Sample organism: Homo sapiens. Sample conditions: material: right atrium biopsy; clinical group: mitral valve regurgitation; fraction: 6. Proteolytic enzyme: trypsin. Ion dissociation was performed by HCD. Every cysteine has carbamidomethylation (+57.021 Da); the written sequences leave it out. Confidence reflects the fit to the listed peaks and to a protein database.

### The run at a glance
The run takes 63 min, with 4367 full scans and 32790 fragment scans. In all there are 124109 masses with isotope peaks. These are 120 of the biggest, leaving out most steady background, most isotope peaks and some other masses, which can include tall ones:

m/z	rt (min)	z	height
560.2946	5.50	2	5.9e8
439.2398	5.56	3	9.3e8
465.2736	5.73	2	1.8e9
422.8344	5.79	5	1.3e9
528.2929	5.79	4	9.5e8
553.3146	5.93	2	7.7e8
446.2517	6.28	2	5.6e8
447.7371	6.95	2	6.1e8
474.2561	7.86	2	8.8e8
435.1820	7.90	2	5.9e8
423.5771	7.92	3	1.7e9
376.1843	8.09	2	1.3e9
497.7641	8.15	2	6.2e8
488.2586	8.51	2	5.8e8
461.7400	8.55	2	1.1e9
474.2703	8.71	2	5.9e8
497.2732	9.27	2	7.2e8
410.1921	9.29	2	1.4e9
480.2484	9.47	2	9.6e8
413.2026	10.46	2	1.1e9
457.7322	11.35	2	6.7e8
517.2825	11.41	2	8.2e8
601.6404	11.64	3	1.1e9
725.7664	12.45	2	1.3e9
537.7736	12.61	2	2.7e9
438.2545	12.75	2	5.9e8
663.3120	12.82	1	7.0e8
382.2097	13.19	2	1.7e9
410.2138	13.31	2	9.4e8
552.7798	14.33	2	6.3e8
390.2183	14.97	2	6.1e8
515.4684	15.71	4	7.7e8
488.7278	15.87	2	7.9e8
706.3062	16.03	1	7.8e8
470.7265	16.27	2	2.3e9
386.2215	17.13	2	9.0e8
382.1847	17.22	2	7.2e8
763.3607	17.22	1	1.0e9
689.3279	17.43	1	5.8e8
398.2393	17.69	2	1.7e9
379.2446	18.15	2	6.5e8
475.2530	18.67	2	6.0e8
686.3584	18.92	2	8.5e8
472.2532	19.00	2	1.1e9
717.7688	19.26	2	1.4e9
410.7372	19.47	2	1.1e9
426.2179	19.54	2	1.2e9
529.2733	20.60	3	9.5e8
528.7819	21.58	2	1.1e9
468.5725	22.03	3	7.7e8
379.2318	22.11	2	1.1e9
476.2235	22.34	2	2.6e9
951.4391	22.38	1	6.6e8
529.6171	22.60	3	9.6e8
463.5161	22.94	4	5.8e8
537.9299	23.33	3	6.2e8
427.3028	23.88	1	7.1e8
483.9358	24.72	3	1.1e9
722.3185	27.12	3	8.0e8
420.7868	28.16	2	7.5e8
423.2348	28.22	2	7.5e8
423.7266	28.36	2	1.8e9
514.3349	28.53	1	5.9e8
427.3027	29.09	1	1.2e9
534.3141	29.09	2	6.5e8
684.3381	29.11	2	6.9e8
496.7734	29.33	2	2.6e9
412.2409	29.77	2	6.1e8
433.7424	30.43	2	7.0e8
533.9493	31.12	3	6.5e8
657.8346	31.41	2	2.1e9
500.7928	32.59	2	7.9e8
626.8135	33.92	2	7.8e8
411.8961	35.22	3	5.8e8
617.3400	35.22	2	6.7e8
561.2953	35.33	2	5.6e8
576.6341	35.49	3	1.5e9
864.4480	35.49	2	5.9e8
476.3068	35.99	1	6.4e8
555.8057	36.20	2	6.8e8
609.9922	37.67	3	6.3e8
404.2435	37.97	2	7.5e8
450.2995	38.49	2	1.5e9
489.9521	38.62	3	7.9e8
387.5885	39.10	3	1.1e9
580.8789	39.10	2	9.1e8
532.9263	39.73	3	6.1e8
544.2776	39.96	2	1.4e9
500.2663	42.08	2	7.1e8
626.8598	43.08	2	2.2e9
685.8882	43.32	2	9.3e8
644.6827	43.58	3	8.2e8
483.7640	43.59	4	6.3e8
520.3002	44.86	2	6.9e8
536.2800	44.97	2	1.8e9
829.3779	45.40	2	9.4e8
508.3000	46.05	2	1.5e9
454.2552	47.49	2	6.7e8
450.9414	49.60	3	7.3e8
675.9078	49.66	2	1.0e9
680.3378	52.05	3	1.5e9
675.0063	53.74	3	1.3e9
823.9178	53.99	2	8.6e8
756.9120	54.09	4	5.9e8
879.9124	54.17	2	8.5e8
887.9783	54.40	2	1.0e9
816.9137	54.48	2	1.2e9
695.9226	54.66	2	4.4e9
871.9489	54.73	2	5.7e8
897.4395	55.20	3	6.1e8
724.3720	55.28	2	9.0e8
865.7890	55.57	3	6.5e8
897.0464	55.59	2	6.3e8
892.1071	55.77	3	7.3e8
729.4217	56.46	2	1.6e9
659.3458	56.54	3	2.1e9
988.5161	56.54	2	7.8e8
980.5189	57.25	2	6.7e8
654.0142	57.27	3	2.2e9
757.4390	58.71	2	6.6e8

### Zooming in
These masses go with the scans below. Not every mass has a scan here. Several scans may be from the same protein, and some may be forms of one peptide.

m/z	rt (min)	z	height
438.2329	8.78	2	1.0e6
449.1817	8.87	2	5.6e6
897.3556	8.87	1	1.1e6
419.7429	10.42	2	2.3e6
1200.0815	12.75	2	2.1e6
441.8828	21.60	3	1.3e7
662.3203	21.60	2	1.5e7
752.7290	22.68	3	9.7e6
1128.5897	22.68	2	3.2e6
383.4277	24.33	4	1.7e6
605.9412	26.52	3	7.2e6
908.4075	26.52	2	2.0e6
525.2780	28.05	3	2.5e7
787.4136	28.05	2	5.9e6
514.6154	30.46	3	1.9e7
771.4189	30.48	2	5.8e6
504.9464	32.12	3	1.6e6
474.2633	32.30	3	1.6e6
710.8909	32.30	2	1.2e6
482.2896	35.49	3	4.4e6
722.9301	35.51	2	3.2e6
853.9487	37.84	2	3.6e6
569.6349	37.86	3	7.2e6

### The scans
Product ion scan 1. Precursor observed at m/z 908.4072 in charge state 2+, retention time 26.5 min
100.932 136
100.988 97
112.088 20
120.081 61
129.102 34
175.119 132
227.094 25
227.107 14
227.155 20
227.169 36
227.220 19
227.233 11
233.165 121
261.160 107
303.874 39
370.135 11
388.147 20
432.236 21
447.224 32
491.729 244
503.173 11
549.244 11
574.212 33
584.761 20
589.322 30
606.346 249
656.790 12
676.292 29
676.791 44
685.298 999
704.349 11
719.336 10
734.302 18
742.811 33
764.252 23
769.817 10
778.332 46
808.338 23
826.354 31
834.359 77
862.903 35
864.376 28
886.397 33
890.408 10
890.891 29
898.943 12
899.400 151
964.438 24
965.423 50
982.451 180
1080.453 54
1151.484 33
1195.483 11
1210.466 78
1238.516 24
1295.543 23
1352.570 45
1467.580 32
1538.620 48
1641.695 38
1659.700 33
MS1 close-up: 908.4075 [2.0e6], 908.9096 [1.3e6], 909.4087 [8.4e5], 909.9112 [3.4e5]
Assigned peaks: 112.088 [immonium R-NH3], 120.081 [immonium F], 175.119 [y1], 233.165 [a2], 261.160 [b2], 432.236 [internal-QFR], 447.224 [b4], 549.244 [y8++], 584.761 [y9++], 589.322 [y4-NH3], 606.346 [y4], 656.790 [y11++], 676.292 [y12-H2O++], 676.791 [y12-NH3++], 685.298 [y12++], 704.349 [y5-NH3], 719.336 [b8], 734.302 [y13-NH3++], 742.811 [y13++], 769.817 [y14-NH3++], 778.332 [y14++], 826.354 [y15-NH3++], 834.359 [b9], 864.376 [y6-NH3], 899.400 [p-H2O++], 964.438 [y7-H2O], 965.423 [y7-NH3], 982.451 [y7], 1080.453 [y8-NH3], 1151.484 [y9-NH3], 1210.466 [b12], 1238.516 [y10-NH3], 1295.543 [y11-NH3], 1352.570 [y12-NH3], 1467.580 [b14-H2O], 1538.620 [y14-NH3], 1641.695 [b15]
Best hit: FLADGGSADTCDQFRR (high)
Source protein: Ankyrin repeat domain-containing protein 2 (ANKRD2, Q9GZV1)

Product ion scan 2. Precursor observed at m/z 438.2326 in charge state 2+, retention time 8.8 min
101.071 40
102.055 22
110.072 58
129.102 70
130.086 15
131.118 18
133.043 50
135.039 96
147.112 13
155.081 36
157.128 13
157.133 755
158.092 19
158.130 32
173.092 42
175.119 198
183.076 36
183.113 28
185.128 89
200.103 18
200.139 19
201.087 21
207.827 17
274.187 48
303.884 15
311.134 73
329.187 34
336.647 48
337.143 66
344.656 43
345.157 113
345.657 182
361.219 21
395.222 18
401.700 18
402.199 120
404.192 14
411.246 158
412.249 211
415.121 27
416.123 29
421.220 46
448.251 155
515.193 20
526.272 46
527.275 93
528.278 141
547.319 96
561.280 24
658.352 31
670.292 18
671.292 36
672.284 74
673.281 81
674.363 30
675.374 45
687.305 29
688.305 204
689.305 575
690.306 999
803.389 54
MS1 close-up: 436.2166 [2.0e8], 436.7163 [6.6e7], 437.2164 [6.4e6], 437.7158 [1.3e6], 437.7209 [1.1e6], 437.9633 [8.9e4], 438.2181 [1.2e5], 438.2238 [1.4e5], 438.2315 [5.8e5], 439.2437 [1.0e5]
Assigned peaks: 101.071 [immonium Q], 102.055 [a1], 158.092 [y1-NH3], 173.092 [a2], 175.119 [y1], 183.076 [b2-H2O], 201.087 [b2], 274.187 [y2], 311.134 [b3-H2O], 329.187 [y6-H2O++], 361.219 [y3], 448.251 [y4], 547.319 [y5], 658.352 [y6-NH3], 675.374 [y6]
Best hit: EAQVSSVR (fairly high)
Source protein: Junction-mediating and -regulatory protein (JMY, Q8N9B5)

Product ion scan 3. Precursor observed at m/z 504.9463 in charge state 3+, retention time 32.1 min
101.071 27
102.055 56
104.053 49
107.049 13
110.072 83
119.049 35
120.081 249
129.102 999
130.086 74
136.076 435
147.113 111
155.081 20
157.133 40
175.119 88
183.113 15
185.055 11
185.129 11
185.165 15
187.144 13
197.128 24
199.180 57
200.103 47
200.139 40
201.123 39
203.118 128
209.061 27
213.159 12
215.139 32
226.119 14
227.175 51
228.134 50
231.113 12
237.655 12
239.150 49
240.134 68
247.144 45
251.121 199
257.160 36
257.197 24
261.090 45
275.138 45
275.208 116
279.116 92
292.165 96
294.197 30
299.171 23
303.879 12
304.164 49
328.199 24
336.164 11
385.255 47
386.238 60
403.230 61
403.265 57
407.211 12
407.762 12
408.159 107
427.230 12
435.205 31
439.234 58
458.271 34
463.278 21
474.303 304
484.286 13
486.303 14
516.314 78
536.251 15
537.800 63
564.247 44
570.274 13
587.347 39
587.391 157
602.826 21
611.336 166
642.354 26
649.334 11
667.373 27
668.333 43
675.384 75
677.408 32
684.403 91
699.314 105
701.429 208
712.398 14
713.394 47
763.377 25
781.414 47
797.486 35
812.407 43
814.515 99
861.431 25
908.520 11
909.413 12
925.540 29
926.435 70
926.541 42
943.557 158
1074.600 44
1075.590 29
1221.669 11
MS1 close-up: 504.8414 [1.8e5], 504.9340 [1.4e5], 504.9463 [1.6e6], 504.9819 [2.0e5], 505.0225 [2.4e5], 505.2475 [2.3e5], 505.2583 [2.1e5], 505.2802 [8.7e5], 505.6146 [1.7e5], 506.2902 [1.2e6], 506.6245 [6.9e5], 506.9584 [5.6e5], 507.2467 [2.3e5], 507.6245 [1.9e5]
Assigned peaks: 101.071 [immonium Q], 102.055 [immonium E], 104.053 [immonium M], 120.081 [immonium F], 129.102 [y1-H2O], 130.086 [y1-NH3], 136.076 [immonium Y], 147.113 [y1], 157.133 [internal-LA-CO], 185.129 [internal-LA], 200.103 [internal-AQ], 200.139 [internal-LN-CO], 228.134 [internal-LN], 237.655 [y4++], 251.121 [internal-FM-CO], 257.160 [internal-QK], 257.197 [y2-H2O], 261.090 [internal-ME], 275.138 [b2-NH3], 275.208 [y2], 279.116 [internal-FM], 292.165 [b2], 294.197 [y5++], 299.171 [internal-NLA], 328.199 [internal-AQK], 385.255 [y3-H2O], 386.238 [y3-NH3], 403.265 [y3], 407.211 [internal-KFM], 407.762 [y7++], 408.159 [internal-FME], 427.230 [internal-NLAQ], 439.234 [b3], 463.278 [y8-H2O++], 474.303 [y4], 536.251 [internal-KFME], 537.800 [y9++], 570.274 [b4], 587.391 [y5], 602.826 [y10-NH3++], 611.336 [y10++], 675.384 [y11++], 684.403 [y6-NH3], 699.314 [b5], 701.429 [y6], 797.486 [y7-NH3], 812.407 [b6], 814.515 [y7], 909.413 [b7-NH3], 925.540 [y8-H2O], 926.435 [b7], 943.557 [y8], 1074.600 [y9], 1221.669 [y10]
Best hit: YKFMELNLAQKK (high)
Source protein: Prefoldin subunit 3 (VBP1, P61758)

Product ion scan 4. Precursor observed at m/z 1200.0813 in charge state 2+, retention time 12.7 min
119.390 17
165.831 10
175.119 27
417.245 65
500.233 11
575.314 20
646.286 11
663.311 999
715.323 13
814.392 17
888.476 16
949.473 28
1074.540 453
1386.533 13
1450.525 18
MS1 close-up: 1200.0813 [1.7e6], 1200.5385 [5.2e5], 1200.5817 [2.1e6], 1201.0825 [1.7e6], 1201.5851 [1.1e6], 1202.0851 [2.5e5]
Assigned peaks: 575.314 [y5], 888.476 [y8], 1074.540 [y10]
Best hit: AQHELEEAEERADIAESQVNK selected as M+3 (low)
Source protein: Myosin-3 (MYH3, P11055), if the peptide is right

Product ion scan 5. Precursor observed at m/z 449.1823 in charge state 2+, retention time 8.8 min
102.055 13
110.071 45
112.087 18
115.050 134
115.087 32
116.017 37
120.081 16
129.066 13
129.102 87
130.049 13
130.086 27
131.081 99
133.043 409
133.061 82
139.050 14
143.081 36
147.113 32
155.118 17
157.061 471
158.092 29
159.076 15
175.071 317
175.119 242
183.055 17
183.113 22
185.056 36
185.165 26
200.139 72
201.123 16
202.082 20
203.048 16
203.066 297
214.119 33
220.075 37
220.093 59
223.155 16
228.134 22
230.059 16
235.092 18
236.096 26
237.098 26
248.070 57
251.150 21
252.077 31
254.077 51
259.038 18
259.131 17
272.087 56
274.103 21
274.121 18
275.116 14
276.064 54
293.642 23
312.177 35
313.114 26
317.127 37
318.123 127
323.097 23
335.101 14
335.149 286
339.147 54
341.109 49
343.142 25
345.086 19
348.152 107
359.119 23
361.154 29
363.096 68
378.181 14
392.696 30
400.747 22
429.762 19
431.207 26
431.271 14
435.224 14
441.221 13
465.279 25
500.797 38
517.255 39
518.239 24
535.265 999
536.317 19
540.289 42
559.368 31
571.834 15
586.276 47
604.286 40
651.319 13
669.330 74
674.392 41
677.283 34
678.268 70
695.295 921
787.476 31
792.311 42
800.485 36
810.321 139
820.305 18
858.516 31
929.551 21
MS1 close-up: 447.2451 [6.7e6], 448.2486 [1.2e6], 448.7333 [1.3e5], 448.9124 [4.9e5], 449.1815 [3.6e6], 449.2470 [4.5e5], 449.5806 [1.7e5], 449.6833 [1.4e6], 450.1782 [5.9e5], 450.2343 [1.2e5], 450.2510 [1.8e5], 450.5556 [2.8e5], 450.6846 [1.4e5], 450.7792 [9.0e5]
Assigned peaks: 112.087 [immonium R-NH3], 133.043 [immonium C(cam)], 158.092 [y1-NH3], 175.071 [a2], 175.119 [y1], 183.113 [internal-SL-H2O], 185.056 [b2-H2O], 201.123 [internal-SL], 203.066 [b2], 220.075 [internal-CS-CO], 230.059 [internal-CS-H2O], 248.070 [internal-CS], 259.131 [y4-H2O++], 274.121 [internal-LC], 276.064 [internal-DC], 318.123 [y2-NH3], 335.101 [a3], 335.149 [y2], 339.147 [y5-H2O++], 343.142 [internal-CSL-H2O], 345.086 [b3-H2O], 348.152 [y5++], 361.154 [internal-CSL], 363.096 [b3], 431.207 [y3-NH3], 517.255 [y4-H2O], 518.239 [y4-NH3], 535.265 [y4], 677.283 [y5-H2O], 678.268 [y5-NH3], 695.295 [y5], 792.311 [y6-H2O], 810.321 [y6]
Best hit: SDCSLCR (high)
Source protein: Plexin-B2 (PLXNB2, O15031)

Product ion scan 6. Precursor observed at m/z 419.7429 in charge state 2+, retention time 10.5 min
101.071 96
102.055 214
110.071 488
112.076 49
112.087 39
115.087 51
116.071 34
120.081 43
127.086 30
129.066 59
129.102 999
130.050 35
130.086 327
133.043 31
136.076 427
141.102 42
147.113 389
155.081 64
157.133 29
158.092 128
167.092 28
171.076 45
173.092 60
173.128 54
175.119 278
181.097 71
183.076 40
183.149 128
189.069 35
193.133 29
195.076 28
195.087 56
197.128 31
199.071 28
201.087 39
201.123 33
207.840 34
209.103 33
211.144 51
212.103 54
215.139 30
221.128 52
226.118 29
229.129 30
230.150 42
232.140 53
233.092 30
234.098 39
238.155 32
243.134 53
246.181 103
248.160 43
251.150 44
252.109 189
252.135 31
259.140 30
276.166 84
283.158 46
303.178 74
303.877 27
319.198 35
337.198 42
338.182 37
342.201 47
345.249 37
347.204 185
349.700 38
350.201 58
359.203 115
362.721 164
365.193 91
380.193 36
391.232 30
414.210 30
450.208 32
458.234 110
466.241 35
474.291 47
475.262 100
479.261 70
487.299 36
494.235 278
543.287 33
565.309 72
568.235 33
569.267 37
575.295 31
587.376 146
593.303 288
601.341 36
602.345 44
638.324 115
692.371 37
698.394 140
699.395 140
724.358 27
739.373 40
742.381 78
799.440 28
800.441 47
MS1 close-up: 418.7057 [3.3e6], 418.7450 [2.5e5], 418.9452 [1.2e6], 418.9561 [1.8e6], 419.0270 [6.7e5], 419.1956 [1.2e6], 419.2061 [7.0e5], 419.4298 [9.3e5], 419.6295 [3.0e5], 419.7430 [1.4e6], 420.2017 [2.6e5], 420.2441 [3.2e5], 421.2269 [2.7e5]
Assigned peaks: 102.055 [immonium E], 110.071 [immonium H], 129.102 [y1-H2O], 130.086 [y1-NH3], 147.113 [y1], 234.098 [b3-H2O], 246.181 [y2], 252.109 [b3], 337.198 [a4], 342.201 [internal-LEV], 345.249 [y3], 362.721 [y6++], 365.193 [b4], 380.193 [internal-HLE], 391.232 [y7++], 466.241 [a5], 474.291 [y4], 479.261 [internal-HLEV], 494.235 [b5], 565.309 [a6], 575.295 [b6-H2O], 587.376 [y5], 593.303 [b6], 692.371 [b7]
Best hit: GGHLEVVK (high)
Source protein: Ankyrin repeat domain-containing protein 2 (ANKRD2, Q9GZV1)

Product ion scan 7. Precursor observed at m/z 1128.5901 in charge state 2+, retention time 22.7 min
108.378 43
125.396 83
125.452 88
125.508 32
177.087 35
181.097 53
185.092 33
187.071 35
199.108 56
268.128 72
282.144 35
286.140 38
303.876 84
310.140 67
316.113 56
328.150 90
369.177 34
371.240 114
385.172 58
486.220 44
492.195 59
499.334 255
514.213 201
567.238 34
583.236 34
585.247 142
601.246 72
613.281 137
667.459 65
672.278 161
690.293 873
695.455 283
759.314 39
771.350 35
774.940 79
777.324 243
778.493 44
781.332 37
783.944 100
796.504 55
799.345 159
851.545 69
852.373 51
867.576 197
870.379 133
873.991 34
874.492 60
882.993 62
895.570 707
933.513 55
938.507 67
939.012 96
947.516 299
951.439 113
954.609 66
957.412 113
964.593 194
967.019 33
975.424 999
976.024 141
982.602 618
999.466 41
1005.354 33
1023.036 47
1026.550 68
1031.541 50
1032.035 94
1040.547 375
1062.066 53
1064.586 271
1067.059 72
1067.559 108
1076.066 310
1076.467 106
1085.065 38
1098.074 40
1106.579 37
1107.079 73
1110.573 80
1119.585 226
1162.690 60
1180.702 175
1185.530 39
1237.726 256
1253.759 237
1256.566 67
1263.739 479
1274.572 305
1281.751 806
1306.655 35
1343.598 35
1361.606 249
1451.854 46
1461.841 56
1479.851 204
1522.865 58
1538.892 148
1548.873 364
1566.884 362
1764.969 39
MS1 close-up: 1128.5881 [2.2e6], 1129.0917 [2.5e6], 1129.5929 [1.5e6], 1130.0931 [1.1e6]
Assigned peaks: 177.087 [y2], 181.097 [internal-PT-H2O], 185.092 [internal-SP], 187.071 [internal-EG], 199.108 [internal-PT], 268.128 [internal-SPT-H2O], 286.140 [internal-SPT], 310.140 [internal-PTE-H2O], 316.113 [internal-EGE], 328.150 [internal-PTE], 371.240 [b3], 385.172 [internal-PTEG], 492.195 [y5], 499.334 [b4], 514.213 [internal-PTEGE], 585.247 [internal-PTEGEA], 613.281 [internal-PTSPTE], 667.459 [a6], 672.278 [y7-H2O], 690.293 [y7], 695.455 [b6], 759.314 [y8-H2O], 774.940 [b15-H2O++], 777.324 [y8], 778.493 [b7-H2O], 783.944 [b15++], 796.504 [b7], 867.576 [a8], 873.991 [b17-H2O++], 874.492 [b17-H2O++ iso1], 882.993 [b17++], 895.570 [b8], 938.507 [b18-H2O++], 939.012 [b18-H2O++ iso1], 947.516 [b18++], 954.609 [a9], 957.412 [y10-H2O], 964.593 [b9-H2O], 967.019 [b19-H2O++], 975.424 [y10], 976.024 [b19++], 982.602 [b9], 1031.541 [b20-H2O++], 1032.035 [b20-NH3++], 1040.547 [b20++], 1067.059 [b21-H2O++], 1067.559 [b21-NH3++], 1076.066 [b21++], 1076.467 [y11], 1119.585 [p-H2O++], 1162.690 [b11-H2O], 1180.702 [b11], 1253.759 [a12], 1256.566 [y13-H2O], 1263.739 [b12-H2O], 1274.572 [y13], 1281.751 [b12], 1343.598 [y14-H2O], 1361.606 [y14], 1451.854 [a14], 1461.841 [b14-H2O], 1479.851 [b14], 1538.892 [a15], 1548.873 [b15-H2O], 1566.884 [b15], 1764.969 [b17]
Best hit: ITRKPVTVSPTTPTSPTEGEAS (high)
Source protein: Cytoplasmic dynein 1 light intermediate chain 1 (DYNC1LI1, Q9Y6G9)

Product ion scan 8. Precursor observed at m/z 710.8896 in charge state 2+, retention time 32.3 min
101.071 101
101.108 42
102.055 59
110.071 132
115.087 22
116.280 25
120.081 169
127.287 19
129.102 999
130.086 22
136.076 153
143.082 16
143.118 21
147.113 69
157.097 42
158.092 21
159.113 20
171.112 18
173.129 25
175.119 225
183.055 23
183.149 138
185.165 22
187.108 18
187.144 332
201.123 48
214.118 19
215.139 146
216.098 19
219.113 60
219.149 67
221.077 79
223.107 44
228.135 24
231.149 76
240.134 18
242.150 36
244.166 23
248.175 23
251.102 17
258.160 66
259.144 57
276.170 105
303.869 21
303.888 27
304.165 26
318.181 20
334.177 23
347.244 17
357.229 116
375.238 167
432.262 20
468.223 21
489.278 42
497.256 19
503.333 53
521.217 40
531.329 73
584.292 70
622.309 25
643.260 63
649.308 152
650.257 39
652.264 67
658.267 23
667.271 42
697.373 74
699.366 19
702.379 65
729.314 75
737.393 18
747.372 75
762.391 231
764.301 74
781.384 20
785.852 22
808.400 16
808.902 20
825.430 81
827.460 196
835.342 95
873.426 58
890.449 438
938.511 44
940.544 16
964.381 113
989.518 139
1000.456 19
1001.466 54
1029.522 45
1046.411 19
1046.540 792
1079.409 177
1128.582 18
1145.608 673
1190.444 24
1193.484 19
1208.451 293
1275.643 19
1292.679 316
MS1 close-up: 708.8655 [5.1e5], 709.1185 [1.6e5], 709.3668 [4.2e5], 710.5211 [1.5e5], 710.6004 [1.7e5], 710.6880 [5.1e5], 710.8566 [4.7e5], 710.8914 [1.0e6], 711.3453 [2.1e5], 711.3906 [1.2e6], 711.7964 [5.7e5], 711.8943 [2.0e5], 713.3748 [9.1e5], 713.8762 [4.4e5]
Assigned peaks: 101.071 [immonium Q], 101.108 [a1], 120.081 [immonium F], 129.102 [internal-VG-CO], 157.097 [internal-VG], 158.092 [y1-NH3], 173.129 [internal-SL-CO], 175.119 [y1], 201.123 [internal-SL], 228.135 [internal-VQ], 242.150 [internal-QL], 248.175 [a2], 258.160 [b2-H2O], 259.144 [b2-NH3], 276.170 [b2], 304.165 [internal-FVG], 347.244 [a3], 357.229 [b3-H2O], 375.238 [b3], 432.262 [b4], 489.278 [y4], 503.333 [a5], 531.329 [b5], 649.308 [y5], 702.379 [p-NH3++], 762.391 [y6], 873.426 [y7-NH3], 890.449 [y7], 989.518 [y8], 1029.522 [b9-NH3], 1046.540 [b9], 1128.582 [y10-NH3], 1145.608 [y10], 1275.643 [y11-NH3], 1292.679 [y11]
Best hit: KFVGVQLCNSLR (high)
Source protein: Target of Nesh-SH3 (ABI3BP, Q7Z7G0)

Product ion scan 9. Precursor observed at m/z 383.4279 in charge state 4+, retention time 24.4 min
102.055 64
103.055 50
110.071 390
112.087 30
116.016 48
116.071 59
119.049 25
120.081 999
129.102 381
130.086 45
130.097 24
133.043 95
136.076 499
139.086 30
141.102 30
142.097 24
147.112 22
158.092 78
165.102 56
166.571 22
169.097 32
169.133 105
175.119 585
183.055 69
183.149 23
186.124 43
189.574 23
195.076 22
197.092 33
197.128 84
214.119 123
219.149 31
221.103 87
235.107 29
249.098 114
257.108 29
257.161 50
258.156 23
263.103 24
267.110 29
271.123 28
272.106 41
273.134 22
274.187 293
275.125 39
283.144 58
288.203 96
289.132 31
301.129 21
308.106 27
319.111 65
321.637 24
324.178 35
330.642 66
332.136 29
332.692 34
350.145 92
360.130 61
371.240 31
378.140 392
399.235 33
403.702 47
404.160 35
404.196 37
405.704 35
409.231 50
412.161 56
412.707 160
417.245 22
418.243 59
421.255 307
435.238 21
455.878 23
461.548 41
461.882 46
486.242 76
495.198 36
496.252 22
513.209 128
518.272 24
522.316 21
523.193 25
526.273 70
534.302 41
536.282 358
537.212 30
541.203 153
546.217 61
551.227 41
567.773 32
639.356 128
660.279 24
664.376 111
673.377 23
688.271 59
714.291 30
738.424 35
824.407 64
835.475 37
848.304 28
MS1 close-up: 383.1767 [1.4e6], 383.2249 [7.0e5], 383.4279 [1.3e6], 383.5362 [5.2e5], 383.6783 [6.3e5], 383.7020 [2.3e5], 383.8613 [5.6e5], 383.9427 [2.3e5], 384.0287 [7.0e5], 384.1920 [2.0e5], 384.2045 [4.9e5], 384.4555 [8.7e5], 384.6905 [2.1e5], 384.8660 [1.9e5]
Assigned peaks: 102.055 [a1], 110.071 [immonium H], 112.087 [immonium R-NH3], 120.081 [immonium F], 133.043 [immonium C(cam)], 136.076 [immonium Y], 158.092 [y1-NH3], 175.119 [y1], 189.574 [b3-H2O++], 235.107 [internal-DF-CO], 249.098 [internal-EH-H2O], 257.161 [y2-NH3], 263.103 [internal-DF], 267.110 [internal-EH], 273.134 [internal-HY-CO], 274.187 [y2], 289.132 [internal-CK], 301.129 [internal-HY], 308.106 [internal-FC], 324.178 [y5-NH3++], 332.692 [y5++], 378.140 [b3-H2O], 403.702 [y6-H2O++], 404.160 [internal-CKD], 404.196 [y6-NH3++], 412.707 [y6++], 421.255 [y3], 486.242 [y7++], 518.272 [y4-H2O], 536.282 [y4], 541.203 [b4-H2O], 546.217 [b8-H2O++], 551.227 [internal-FCKD], 567.773 [y8++], 664.376 [y5], 688.271 [b5-H2O], 824.407 [y6], 848.304 [b6-H2O]
Best hit: EEHYFCKDFVR selected as M+1 (high)
Source protein: ADP-ribose glycohydrolase MACROD1 (MACROD1, Q9BQ69)

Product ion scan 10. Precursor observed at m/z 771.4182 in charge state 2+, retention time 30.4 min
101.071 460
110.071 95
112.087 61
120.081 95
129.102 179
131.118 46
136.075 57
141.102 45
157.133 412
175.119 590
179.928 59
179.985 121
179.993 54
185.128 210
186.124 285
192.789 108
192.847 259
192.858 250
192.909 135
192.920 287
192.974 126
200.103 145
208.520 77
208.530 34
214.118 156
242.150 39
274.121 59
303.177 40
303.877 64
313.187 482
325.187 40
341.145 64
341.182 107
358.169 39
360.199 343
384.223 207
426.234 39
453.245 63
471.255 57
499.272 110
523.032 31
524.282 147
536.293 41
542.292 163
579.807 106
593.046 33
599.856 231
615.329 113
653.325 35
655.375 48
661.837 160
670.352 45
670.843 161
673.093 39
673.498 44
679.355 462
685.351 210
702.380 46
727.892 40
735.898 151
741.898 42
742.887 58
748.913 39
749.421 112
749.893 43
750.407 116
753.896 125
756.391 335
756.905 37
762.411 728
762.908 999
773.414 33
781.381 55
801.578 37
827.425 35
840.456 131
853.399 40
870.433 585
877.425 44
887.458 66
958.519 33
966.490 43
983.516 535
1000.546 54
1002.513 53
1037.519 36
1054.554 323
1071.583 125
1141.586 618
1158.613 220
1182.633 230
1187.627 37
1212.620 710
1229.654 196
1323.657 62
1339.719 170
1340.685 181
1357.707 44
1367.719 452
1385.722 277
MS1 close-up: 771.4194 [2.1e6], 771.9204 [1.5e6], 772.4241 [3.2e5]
Assigned peaks: 101.071 [immonium Q], 112.087 [immonium R-NH3], 157.133 [a2], 175.119 [y1], 185.128 [b2], 200.103 [internal-QA], 242.150 [internal-LQ], 303.177 [y2], 313.187 [b3], 358.169 [internal-QASA], 360.199 [y3], 384.223 [b4], 453.245 [b5-H2O], 471.255 [b5], 499.272 [y4-NH3], 524.282 [b6-H2O], 536.293 [y9++], 542.292 [b6], 579.807 [y10++], 615.329 [y11++], 655.375 [b7], 670.352 [y12-H2O++], 670.843 [y12-NH3++], 679.355 [y12++], 685.351 [y5-NH3], 702.380 [y5], 735.898 [y13++], 756.391 [y6-NH3], 762.411 [p-H2O++], 762.908 [p-NH3++], 773.414 [y6], 840.456 [b9], 870.433 [y7-NH3], 887.458 [y7], 983.516 [y8-NH3], 1000.546 [y8], 1054.554 [y9-NH3], 1071.583 [y9], 1141.586 [y10-NH3], 1158.613 [y10], 1182.633 [b11], 1212.620 [y11-NH3], 1229.654 [y11], 1339.719 [a13], 1340.685 [y12-NH3], 1357.707 [y12], 1367.719 [b13]
Best hit: ALQASALNAWRGQR (high)
Source protein: Fructose-bisphosphate aldolase C (ALDOC, P09972)

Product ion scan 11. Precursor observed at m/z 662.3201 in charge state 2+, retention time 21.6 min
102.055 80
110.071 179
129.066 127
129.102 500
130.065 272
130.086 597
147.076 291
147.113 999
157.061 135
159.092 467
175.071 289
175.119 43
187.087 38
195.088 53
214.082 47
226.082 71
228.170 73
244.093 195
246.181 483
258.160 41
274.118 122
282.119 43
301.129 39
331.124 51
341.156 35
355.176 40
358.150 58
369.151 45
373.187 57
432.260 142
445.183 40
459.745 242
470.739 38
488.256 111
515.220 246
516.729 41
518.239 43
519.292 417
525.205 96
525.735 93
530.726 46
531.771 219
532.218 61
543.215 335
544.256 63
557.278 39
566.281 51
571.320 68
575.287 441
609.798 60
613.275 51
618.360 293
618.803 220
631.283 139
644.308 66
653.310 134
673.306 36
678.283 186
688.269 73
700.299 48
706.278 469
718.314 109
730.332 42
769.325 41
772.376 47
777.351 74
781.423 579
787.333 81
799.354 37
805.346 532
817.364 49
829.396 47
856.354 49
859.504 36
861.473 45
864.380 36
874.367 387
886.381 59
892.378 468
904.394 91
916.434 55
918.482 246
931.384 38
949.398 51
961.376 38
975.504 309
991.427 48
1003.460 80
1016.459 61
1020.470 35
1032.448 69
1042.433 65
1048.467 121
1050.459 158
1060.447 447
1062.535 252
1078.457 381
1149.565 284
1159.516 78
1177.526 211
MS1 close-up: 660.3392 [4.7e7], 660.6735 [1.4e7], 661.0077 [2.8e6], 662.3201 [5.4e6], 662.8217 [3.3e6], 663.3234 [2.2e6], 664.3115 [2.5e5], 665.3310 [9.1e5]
Assigned peaks: 110.071 [immonium H], 129.102 [y1-H2O], 130.086 [y1-NH3], 147.076 [a2], 147.113 [y1], 157.061 [b2-H2O], 159.092 [immonium W], 175.071 [b2], 195.088 [internal-GH], 228.170 [y2-H2O], 244.093 [b3-H2O], 246.181 [y2], 274.118 [internal-SW], 282.119 [internal-SGH], 301.129 [internal-HY], 331.124 [b4-H2O], 355.176 [internal-VSW-H2O], 358.150 [internal-GHY], 369.151 [internal-SSGH], 373.187 [internal-VSW], 432.260 [y3], 445.183 [internal-SGHY], 459.745 [y7++], 488.256 [y8++], 515.220 [a6], 519.292 [y4], 525.205 [b6-H2O], 530.726 [b10-H2O++], 531.771 [y9++], 543.215 [b6], 566.281 [y10-H2O++], 575.287 [y10++], 609.798 [y11-H2O++], 618.360 [y5], 618.803 [y11++], 653.310 [p-H2O++], 678.283 [a7], 688.269 [b7-H2O], 706.278 [b7], 777.351 [a8], 781.423 [y6], 787.333 [b8-H2O], 805.346 [b8], 864.380 [a9], 874.367 [b9-H2O], 892.378 [b9], 918.482 [y7], 975.504 [y8], 1050.459 [a10], 1060.447 [b10-H2O], 1062.535 [y9], 1078.457 [b10], 1149.565 [y10], 1159.516 [b11-H2O], 1177.526 [b11]
Best hit: SSSSGHYVSWVK (high)
Source protein: Ubiquitin carboxyl-terminal hydrolase 14 (USP14, P54578)

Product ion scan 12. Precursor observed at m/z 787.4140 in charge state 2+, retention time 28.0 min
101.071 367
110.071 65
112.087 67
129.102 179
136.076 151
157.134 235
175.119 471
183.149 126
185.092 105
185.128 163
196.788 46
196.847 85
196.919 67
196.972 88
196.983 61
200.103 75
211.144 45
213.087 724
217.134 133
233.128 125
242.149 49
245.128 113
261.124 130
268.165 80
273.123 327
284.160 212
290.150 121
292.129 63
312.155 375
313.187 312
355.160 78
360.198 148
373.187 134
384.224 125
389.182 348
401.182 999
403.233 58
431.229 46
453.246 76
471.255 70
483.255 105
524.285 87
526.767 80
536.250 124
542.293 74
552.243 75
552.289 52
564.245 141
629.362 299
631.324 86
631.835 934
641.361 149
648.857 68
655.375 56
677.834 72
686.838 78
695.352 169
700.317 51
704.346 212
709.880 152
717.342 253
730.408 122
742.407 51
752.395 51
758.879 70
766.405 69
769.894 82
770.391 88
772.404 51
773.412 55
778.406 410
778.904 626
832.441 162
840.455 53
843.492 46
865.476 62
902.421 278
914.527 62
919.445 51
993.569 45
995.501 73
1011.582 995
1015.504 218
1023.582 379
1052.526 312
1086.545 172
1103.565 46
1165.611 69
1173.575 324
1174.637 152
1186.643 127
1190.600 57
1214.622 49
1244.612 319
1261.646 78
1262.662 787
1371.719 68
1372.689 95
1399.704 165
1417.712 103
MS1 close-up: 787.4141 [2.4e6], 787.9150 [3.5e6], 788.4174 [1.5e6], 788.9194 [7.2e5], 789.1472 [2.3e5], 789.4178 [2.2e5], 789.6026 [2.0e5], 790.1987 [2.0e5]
Relative to scan 10, the neutral mass is about 31.99 Da heavier. Shared peaks include scan 10's b3, b4, b5, b6, b7, b9, y1 and y3. Moved by the same mass, divided by the ion's charge: that scan's b11 to 1214.622, b13 to 1399.704, y7 to 919.445, y9 to 1103.565, y9++ to 552.289.
Assigned peaks: 101.071 [immonium Q], 112.087 [immonium R-NH3], 157.134 [a2], 175.119 [y1], 185.128 [b2], 313.187 [b3], 360.198 [y3], 384.224 [b4], 453.246 [b5-H2O], 471.255 [b5], 524.285 [b6-H2O], 542.293 [b6], 552.289 [y9++], 631.324 [y11++], 655.375 [b7], 686.838 [y12-NH3++], 695.352 [y12++], 717.342 [y5-NH3], 752.395 [b8-NH3], 778.406 [p-H2O++], 778.904 [p-NH3++], 840.455 [b9], 902.421 [y7-NH3], 919.445 [y7], 1015.504 [y8-NH3], 1086.545 [y9-NH3], 1103.565 [y9], 1173.575 [y10-NH3], 1190.600 [y10], 1214.622 [b11], 1244.612 [y11-NH3], 1261.646 [y11], 1371.719 [a13], 1399.704 [b13]
Best hit: ALQASALNAW(+31.99)RGQR (fairly high)
Source protein: Fructose-bisphosphate aldolase C (ALDOC, P09972)

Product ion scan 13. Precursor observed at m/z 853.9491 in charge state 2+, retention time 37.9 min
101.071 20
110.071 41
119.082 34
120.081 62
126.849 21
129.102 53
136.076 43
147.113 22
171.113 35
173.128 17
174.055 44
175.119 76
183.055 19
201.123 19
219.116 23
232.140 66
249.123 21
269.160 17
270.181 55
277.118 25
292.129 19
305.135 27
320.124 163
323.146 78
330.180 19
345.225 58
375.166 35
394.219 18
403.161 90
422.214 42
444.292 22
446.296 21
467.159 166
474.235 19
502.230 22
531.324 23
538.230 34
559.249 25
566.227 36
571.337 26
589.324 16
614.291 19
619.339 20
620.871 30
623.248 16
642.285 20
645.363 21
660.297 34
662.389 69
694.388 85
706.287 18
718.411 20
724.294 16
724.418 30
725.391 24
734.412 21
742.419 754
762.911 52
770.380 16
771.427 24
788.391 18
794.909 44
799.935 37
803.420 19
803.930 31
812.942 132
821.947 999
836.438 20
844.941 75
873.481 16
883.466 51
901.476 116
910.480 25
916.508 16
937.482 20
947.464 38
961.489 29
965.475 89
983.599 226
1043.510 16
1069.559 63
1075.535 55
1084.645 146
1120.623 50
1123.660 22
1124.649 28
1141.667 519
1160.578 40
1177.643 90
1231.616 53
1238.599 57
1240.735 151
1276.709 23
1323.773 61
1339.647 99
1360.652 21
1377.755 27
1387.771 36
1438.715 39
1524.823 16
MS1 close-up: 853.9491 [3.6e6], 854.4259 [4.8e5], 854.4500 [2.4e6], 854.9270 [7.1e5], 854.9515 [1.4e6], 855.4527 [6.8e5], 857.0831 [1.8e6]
Assigned peaks: 171.113 [internal-LG], 175.119 [y1], 232.140 [y2], 270.181 [internal-VLG], 292.129 [a2], 320.124 [b2], 345.225 [y3], 403.161 [b3-CH4SO], 444.292 [y4], 467.159 [b3], 474.235 [b8-H2O++], 502.230 [b4-CH4SO], 531.324 [y5], 538.230 [a4], 559.249 [b5-CH4SO], 566.227 [b4], 571.337 [y11++], 620.871 [y12++], 623.248 [b5], 645.363 [y6], 660.297 [b6-CH4SO], 662.389 [y13-CH4SO++], 694.388 [y13++], 706.287 [b6-H2O], 724.294 [b6], 725.391 [y7-NH3], 742.419 [y7], 771.427 [y14-CH4SO++], 788.391 [b7-CH4SO], 794.909 [y14-NH3++], 803.420 [y14++], 821.947 [p-CH4SO++], 844.941 [p-H2O++], 901.476 [b8-CH4SO], 937.482 [a8], 947.464 [b8-H2O], 965.475 [b8], 983.599 [y9], 1084.645 [y10], 1123.660 [y11-H2O], 1124.649 [y11-NH3], 1141.667 [y11], 1240.735 [y12], 1323.773 [y13-CH4SO], 1387.771 [y13]
Best hit: TW(+31.99)M(+15.99)VGTKLPNSVLGR (fairly high)
Source protein: EH domain-containing protein 2 (EHD2, Q9NZN4)

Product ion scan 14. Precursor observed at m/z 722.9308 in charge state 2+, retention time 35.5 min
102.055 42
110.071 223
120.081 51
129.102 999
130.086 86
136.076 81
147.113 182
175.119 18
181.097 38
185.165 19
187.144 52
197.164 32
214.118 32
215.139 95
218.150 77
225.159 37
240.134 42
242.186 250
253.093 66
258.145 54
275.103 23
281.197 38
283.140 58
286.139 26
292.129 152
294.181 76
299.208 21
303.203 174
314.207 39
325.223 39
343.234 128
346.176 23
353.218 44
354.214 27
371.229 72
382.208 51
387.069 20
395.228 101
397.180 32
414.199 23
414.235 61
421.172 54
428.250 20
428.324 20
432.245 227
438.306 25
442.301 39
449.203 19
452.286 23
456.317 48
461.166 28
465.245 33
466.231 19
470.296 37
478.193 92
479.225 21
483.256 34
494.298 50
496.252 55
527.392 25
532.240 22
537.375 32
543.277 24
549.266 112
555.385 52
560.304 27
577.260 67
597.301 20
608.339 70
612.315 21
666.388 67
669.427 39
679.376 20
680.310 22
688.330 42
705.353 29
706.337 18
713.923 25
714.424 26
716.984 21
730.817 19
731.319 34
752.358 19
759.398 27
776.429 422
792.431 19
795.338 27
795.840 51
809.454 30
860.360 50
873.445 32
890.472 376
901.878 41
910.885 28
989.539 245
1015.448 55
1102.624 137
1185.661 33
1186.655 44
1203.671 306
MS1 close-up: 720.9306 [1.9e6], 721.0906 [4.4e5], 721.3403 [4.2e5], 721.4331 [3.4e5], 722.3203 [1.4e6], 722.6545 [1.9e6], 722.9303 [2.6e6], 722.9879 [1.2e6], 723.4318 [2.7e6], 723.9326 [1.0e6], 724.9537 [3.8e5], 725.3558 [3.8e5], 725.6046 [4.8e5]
Assigned peaks: 120.081 [immonium F], 129.102 [y1-H2O], 130.086 [y1-NH3], 147.113 [y1], 187.144 [internal-TL-CO], 214.118 [internal-VN], 215.139 [internal-TL], 225.159 [b2-NH3], 242.186 [b2], 283.140 [internal-NPA], 294.181 [y2], 314.207 [internal-TLV], 325.223 [b3-H2O], 343.234 [b3], 382.208 [internal-VNPA], 395.228 [y3], 397.180 [internal-NPAN], 428.250 [internal-TLVN], 428.324 [a4], 438.306 [b4-H2O], 442.301 [internal-KTLV], 456.317 [b4], 483.256 [internal-PANVT], 494.298 [y4], 527.392 [a5], 537.375 [b5-H2O], 555.385 [b5], 608.339 [y5], 666.388 [y12++], 669.427 [b6], 679.376 [y6], 713.923 [p-H2O++], 714.424 [p-H2O++ iso1], 759.398 [y7-NH3], 776.429 [y7], 873.445 [y8-NH3], 890.472 [y8], 989.539 [y9], 1102.624 [y10], 1185.661 [y11-H2O], 1186.655 [y11-NH3], 1203.671 [y11]
Best hit: LKTLVNPANVTFK (high)
Source protein: Acyl-protein thioesterase 1 (LYPLA1, O75608)

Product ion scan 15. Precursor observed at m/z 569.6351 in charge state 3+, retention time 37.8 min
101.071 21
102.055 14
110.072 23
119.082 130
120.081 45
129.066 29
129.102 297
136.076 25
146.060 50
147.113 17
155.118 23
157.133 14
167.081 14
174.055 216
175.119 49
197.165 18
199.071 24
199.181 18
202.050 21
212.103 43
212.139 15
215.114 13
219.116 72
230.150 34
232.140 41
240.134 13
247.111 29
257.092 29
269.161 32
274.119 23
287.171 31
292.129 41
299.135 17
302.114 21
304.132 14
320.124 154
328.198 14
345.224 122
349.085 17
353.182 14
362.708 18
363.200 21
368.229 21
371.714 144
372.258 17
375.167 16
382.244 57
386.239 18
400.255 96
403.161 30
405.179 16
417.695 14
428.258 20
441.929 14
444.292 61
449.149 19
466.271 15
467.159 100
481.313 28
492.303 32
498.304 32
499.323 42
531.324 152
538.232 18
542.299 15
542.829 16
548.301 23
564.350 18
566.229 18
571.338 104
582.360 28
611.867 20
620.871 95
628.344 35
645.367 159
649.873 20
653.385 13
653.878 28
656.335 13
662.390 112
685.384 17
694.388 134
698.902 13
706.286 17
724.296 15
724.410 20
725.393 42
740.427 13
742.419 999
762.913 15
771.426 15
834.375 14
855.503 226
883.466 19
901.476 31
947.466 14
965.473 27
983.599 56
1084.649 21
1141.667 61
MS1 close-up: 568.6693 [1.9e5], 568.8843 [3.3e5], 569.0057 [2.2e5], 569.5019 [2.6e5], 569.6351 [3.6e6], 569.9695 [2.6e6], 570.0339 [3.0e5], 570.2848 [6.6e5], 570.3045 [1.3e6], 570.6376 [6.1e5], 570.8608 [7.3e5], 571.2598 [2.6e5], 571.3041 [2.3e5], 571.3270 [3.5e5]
Same neutral mass as scan 13, at another charge and at about the same time. Shared peaks include that scan's y6, y7, y9, y10, y11, y11++, y12++ and y13++.
Assigned peaks: 175.119 [y1], 212.103 [internal-PN], 212.139 [internal-TK-H2O], 215.114 [y2-NH3], 219.116 [internal-M(+15.99)V-CO], 230.150 [internal-TK], 232.140 [y2], 247.111 [internal-M(+15.99)V], 269.161 [internal-GTK-H2O], 287.171 [internal-GTK], 292.129 [a2], 299.135 [internal-PNS], 302.114 [b2-H2O], 304.132 [internal-M(+15.99)VG], 320.124 [b2], 328.198 [y3-NH3], 345.224 [y3], 362.708 [y7-H2O++], 363.200 [y7-NH3++], 371.714 [y7++], 386.239 [internal-VGTK], 400.255 [internal-GTKL], 403.161 [b3-CH4SO], 405.179 [internal-M(+15.99)VGT], 417.695 [b7-H2O++], 428.258 [y8++], 444.292 [y4], 449.149 [b3-H2O], 467.159 [b3], 492.303 [y9++], 531.324 [y5], 538.232 [a4], 542.829 [y10++], 548.301 [p-CH4SO+++], 566.229 [b4], 571.338 [y11++], 611.867 [y12-H2O++], 620.871 [y12++], 628.344 [y6-NH3], 645.367 [y6], 662.390 [y13-CH4SO++], 685.384 [y13-H2O++], 694.388 [y13++], 706.286 [b6-H2O], 724.296 [b6], 724.410 [y7-H2O], 725.393 [y7-NH3], 742.419 [y7], 834.375 [b7-H2O], 855.503 [y8], 901.476 [b8-CH4SO], 947.466 [b8-H2O], 965.473 [b8], 983.599 [y9], 1084.649 [y10], 1141.667 [y11]
Best hit: TW(+31.99)M(+15.99)VGTKLPNSVLGR (fairly high)
Source protein: EH domain-containing protein 2 (EHD2, Q9NZN4)

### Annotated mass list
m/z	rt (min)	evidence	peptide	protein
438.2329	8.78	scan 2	EAQVSSVR	JMY
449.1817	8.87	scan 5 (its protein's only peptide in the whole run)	SDCSLCR	PLXNB2 (rests on one peptide)
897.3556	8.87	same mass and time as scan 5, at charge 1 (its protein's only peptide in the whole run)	SDCSLCR	PLXNB2 (rests on one peptide)
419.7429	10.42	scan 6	GGHLEVVK	ANKRD2
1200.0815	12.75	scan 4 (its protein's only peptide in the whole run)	AQHELEEAEERADIAESQVNK selected as M+3 (uncertain)	MYH3, if the peptide is right (rests on one peptide)
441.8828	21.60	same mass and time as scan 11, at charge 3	SSSSGHYVSWVK	USP14
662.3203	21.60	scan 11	SSSSGHYVSWVK	USP14
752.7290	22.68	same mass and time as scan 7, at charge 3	ITRKPVTVSPTTPTSPTEGEAS	DYNC1LI1
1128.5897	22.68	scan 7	ITRKPVTVSPTTPTSPTEGEAS	DYNC1LI1
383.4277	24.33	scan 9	EEHYFCKDFVR selected as M+1	MACROD1
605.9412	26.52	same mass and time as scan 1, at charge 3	FLADGGSADTCDQFRR	ANKRD2
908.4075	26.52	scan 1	FLADGGSADTCDQFRR	ANKRD2
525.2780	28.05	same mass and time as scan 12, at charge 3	ALQASALNAW(+31.99)RGQR	ALDOC
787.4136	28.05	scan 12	ALQASALNAW(+31.99)RGQR	ALDOC
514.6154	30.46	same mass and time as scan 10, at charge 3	ALQASALNAWRGQR	ALDOC
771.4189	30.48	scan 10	ALQASALNAWRGQR	ALDOC
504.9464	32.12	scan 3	YKFMELNLAQKK	VBP1
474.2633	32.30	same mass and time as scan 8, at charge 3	KFVGVQLCNSLR	ABI3BP
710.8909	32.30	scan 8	KFVGVQLCNSLR	ABI3BP
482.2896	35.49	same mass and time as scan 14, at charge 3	LKTLVNPANVTFK	LYPLA1
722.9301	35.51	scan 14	LKTLVNPANVTFK	LYPLA1
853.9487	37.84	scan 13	TW(+31.99)M(+15.99)VGTKLPNSVLGR	EHD2
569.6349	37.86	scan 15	TW(+31.99)M(+15.99)VGTKLPNSVLGR	EHD2

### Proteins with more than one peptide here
- Scans 1 and 6: 2 peptides of Ankyrin repeat domain-containing protein 2 (ANKRD2, Q9GZV1). These scans cover residues 167-182 and 224-231 of its 360 residues.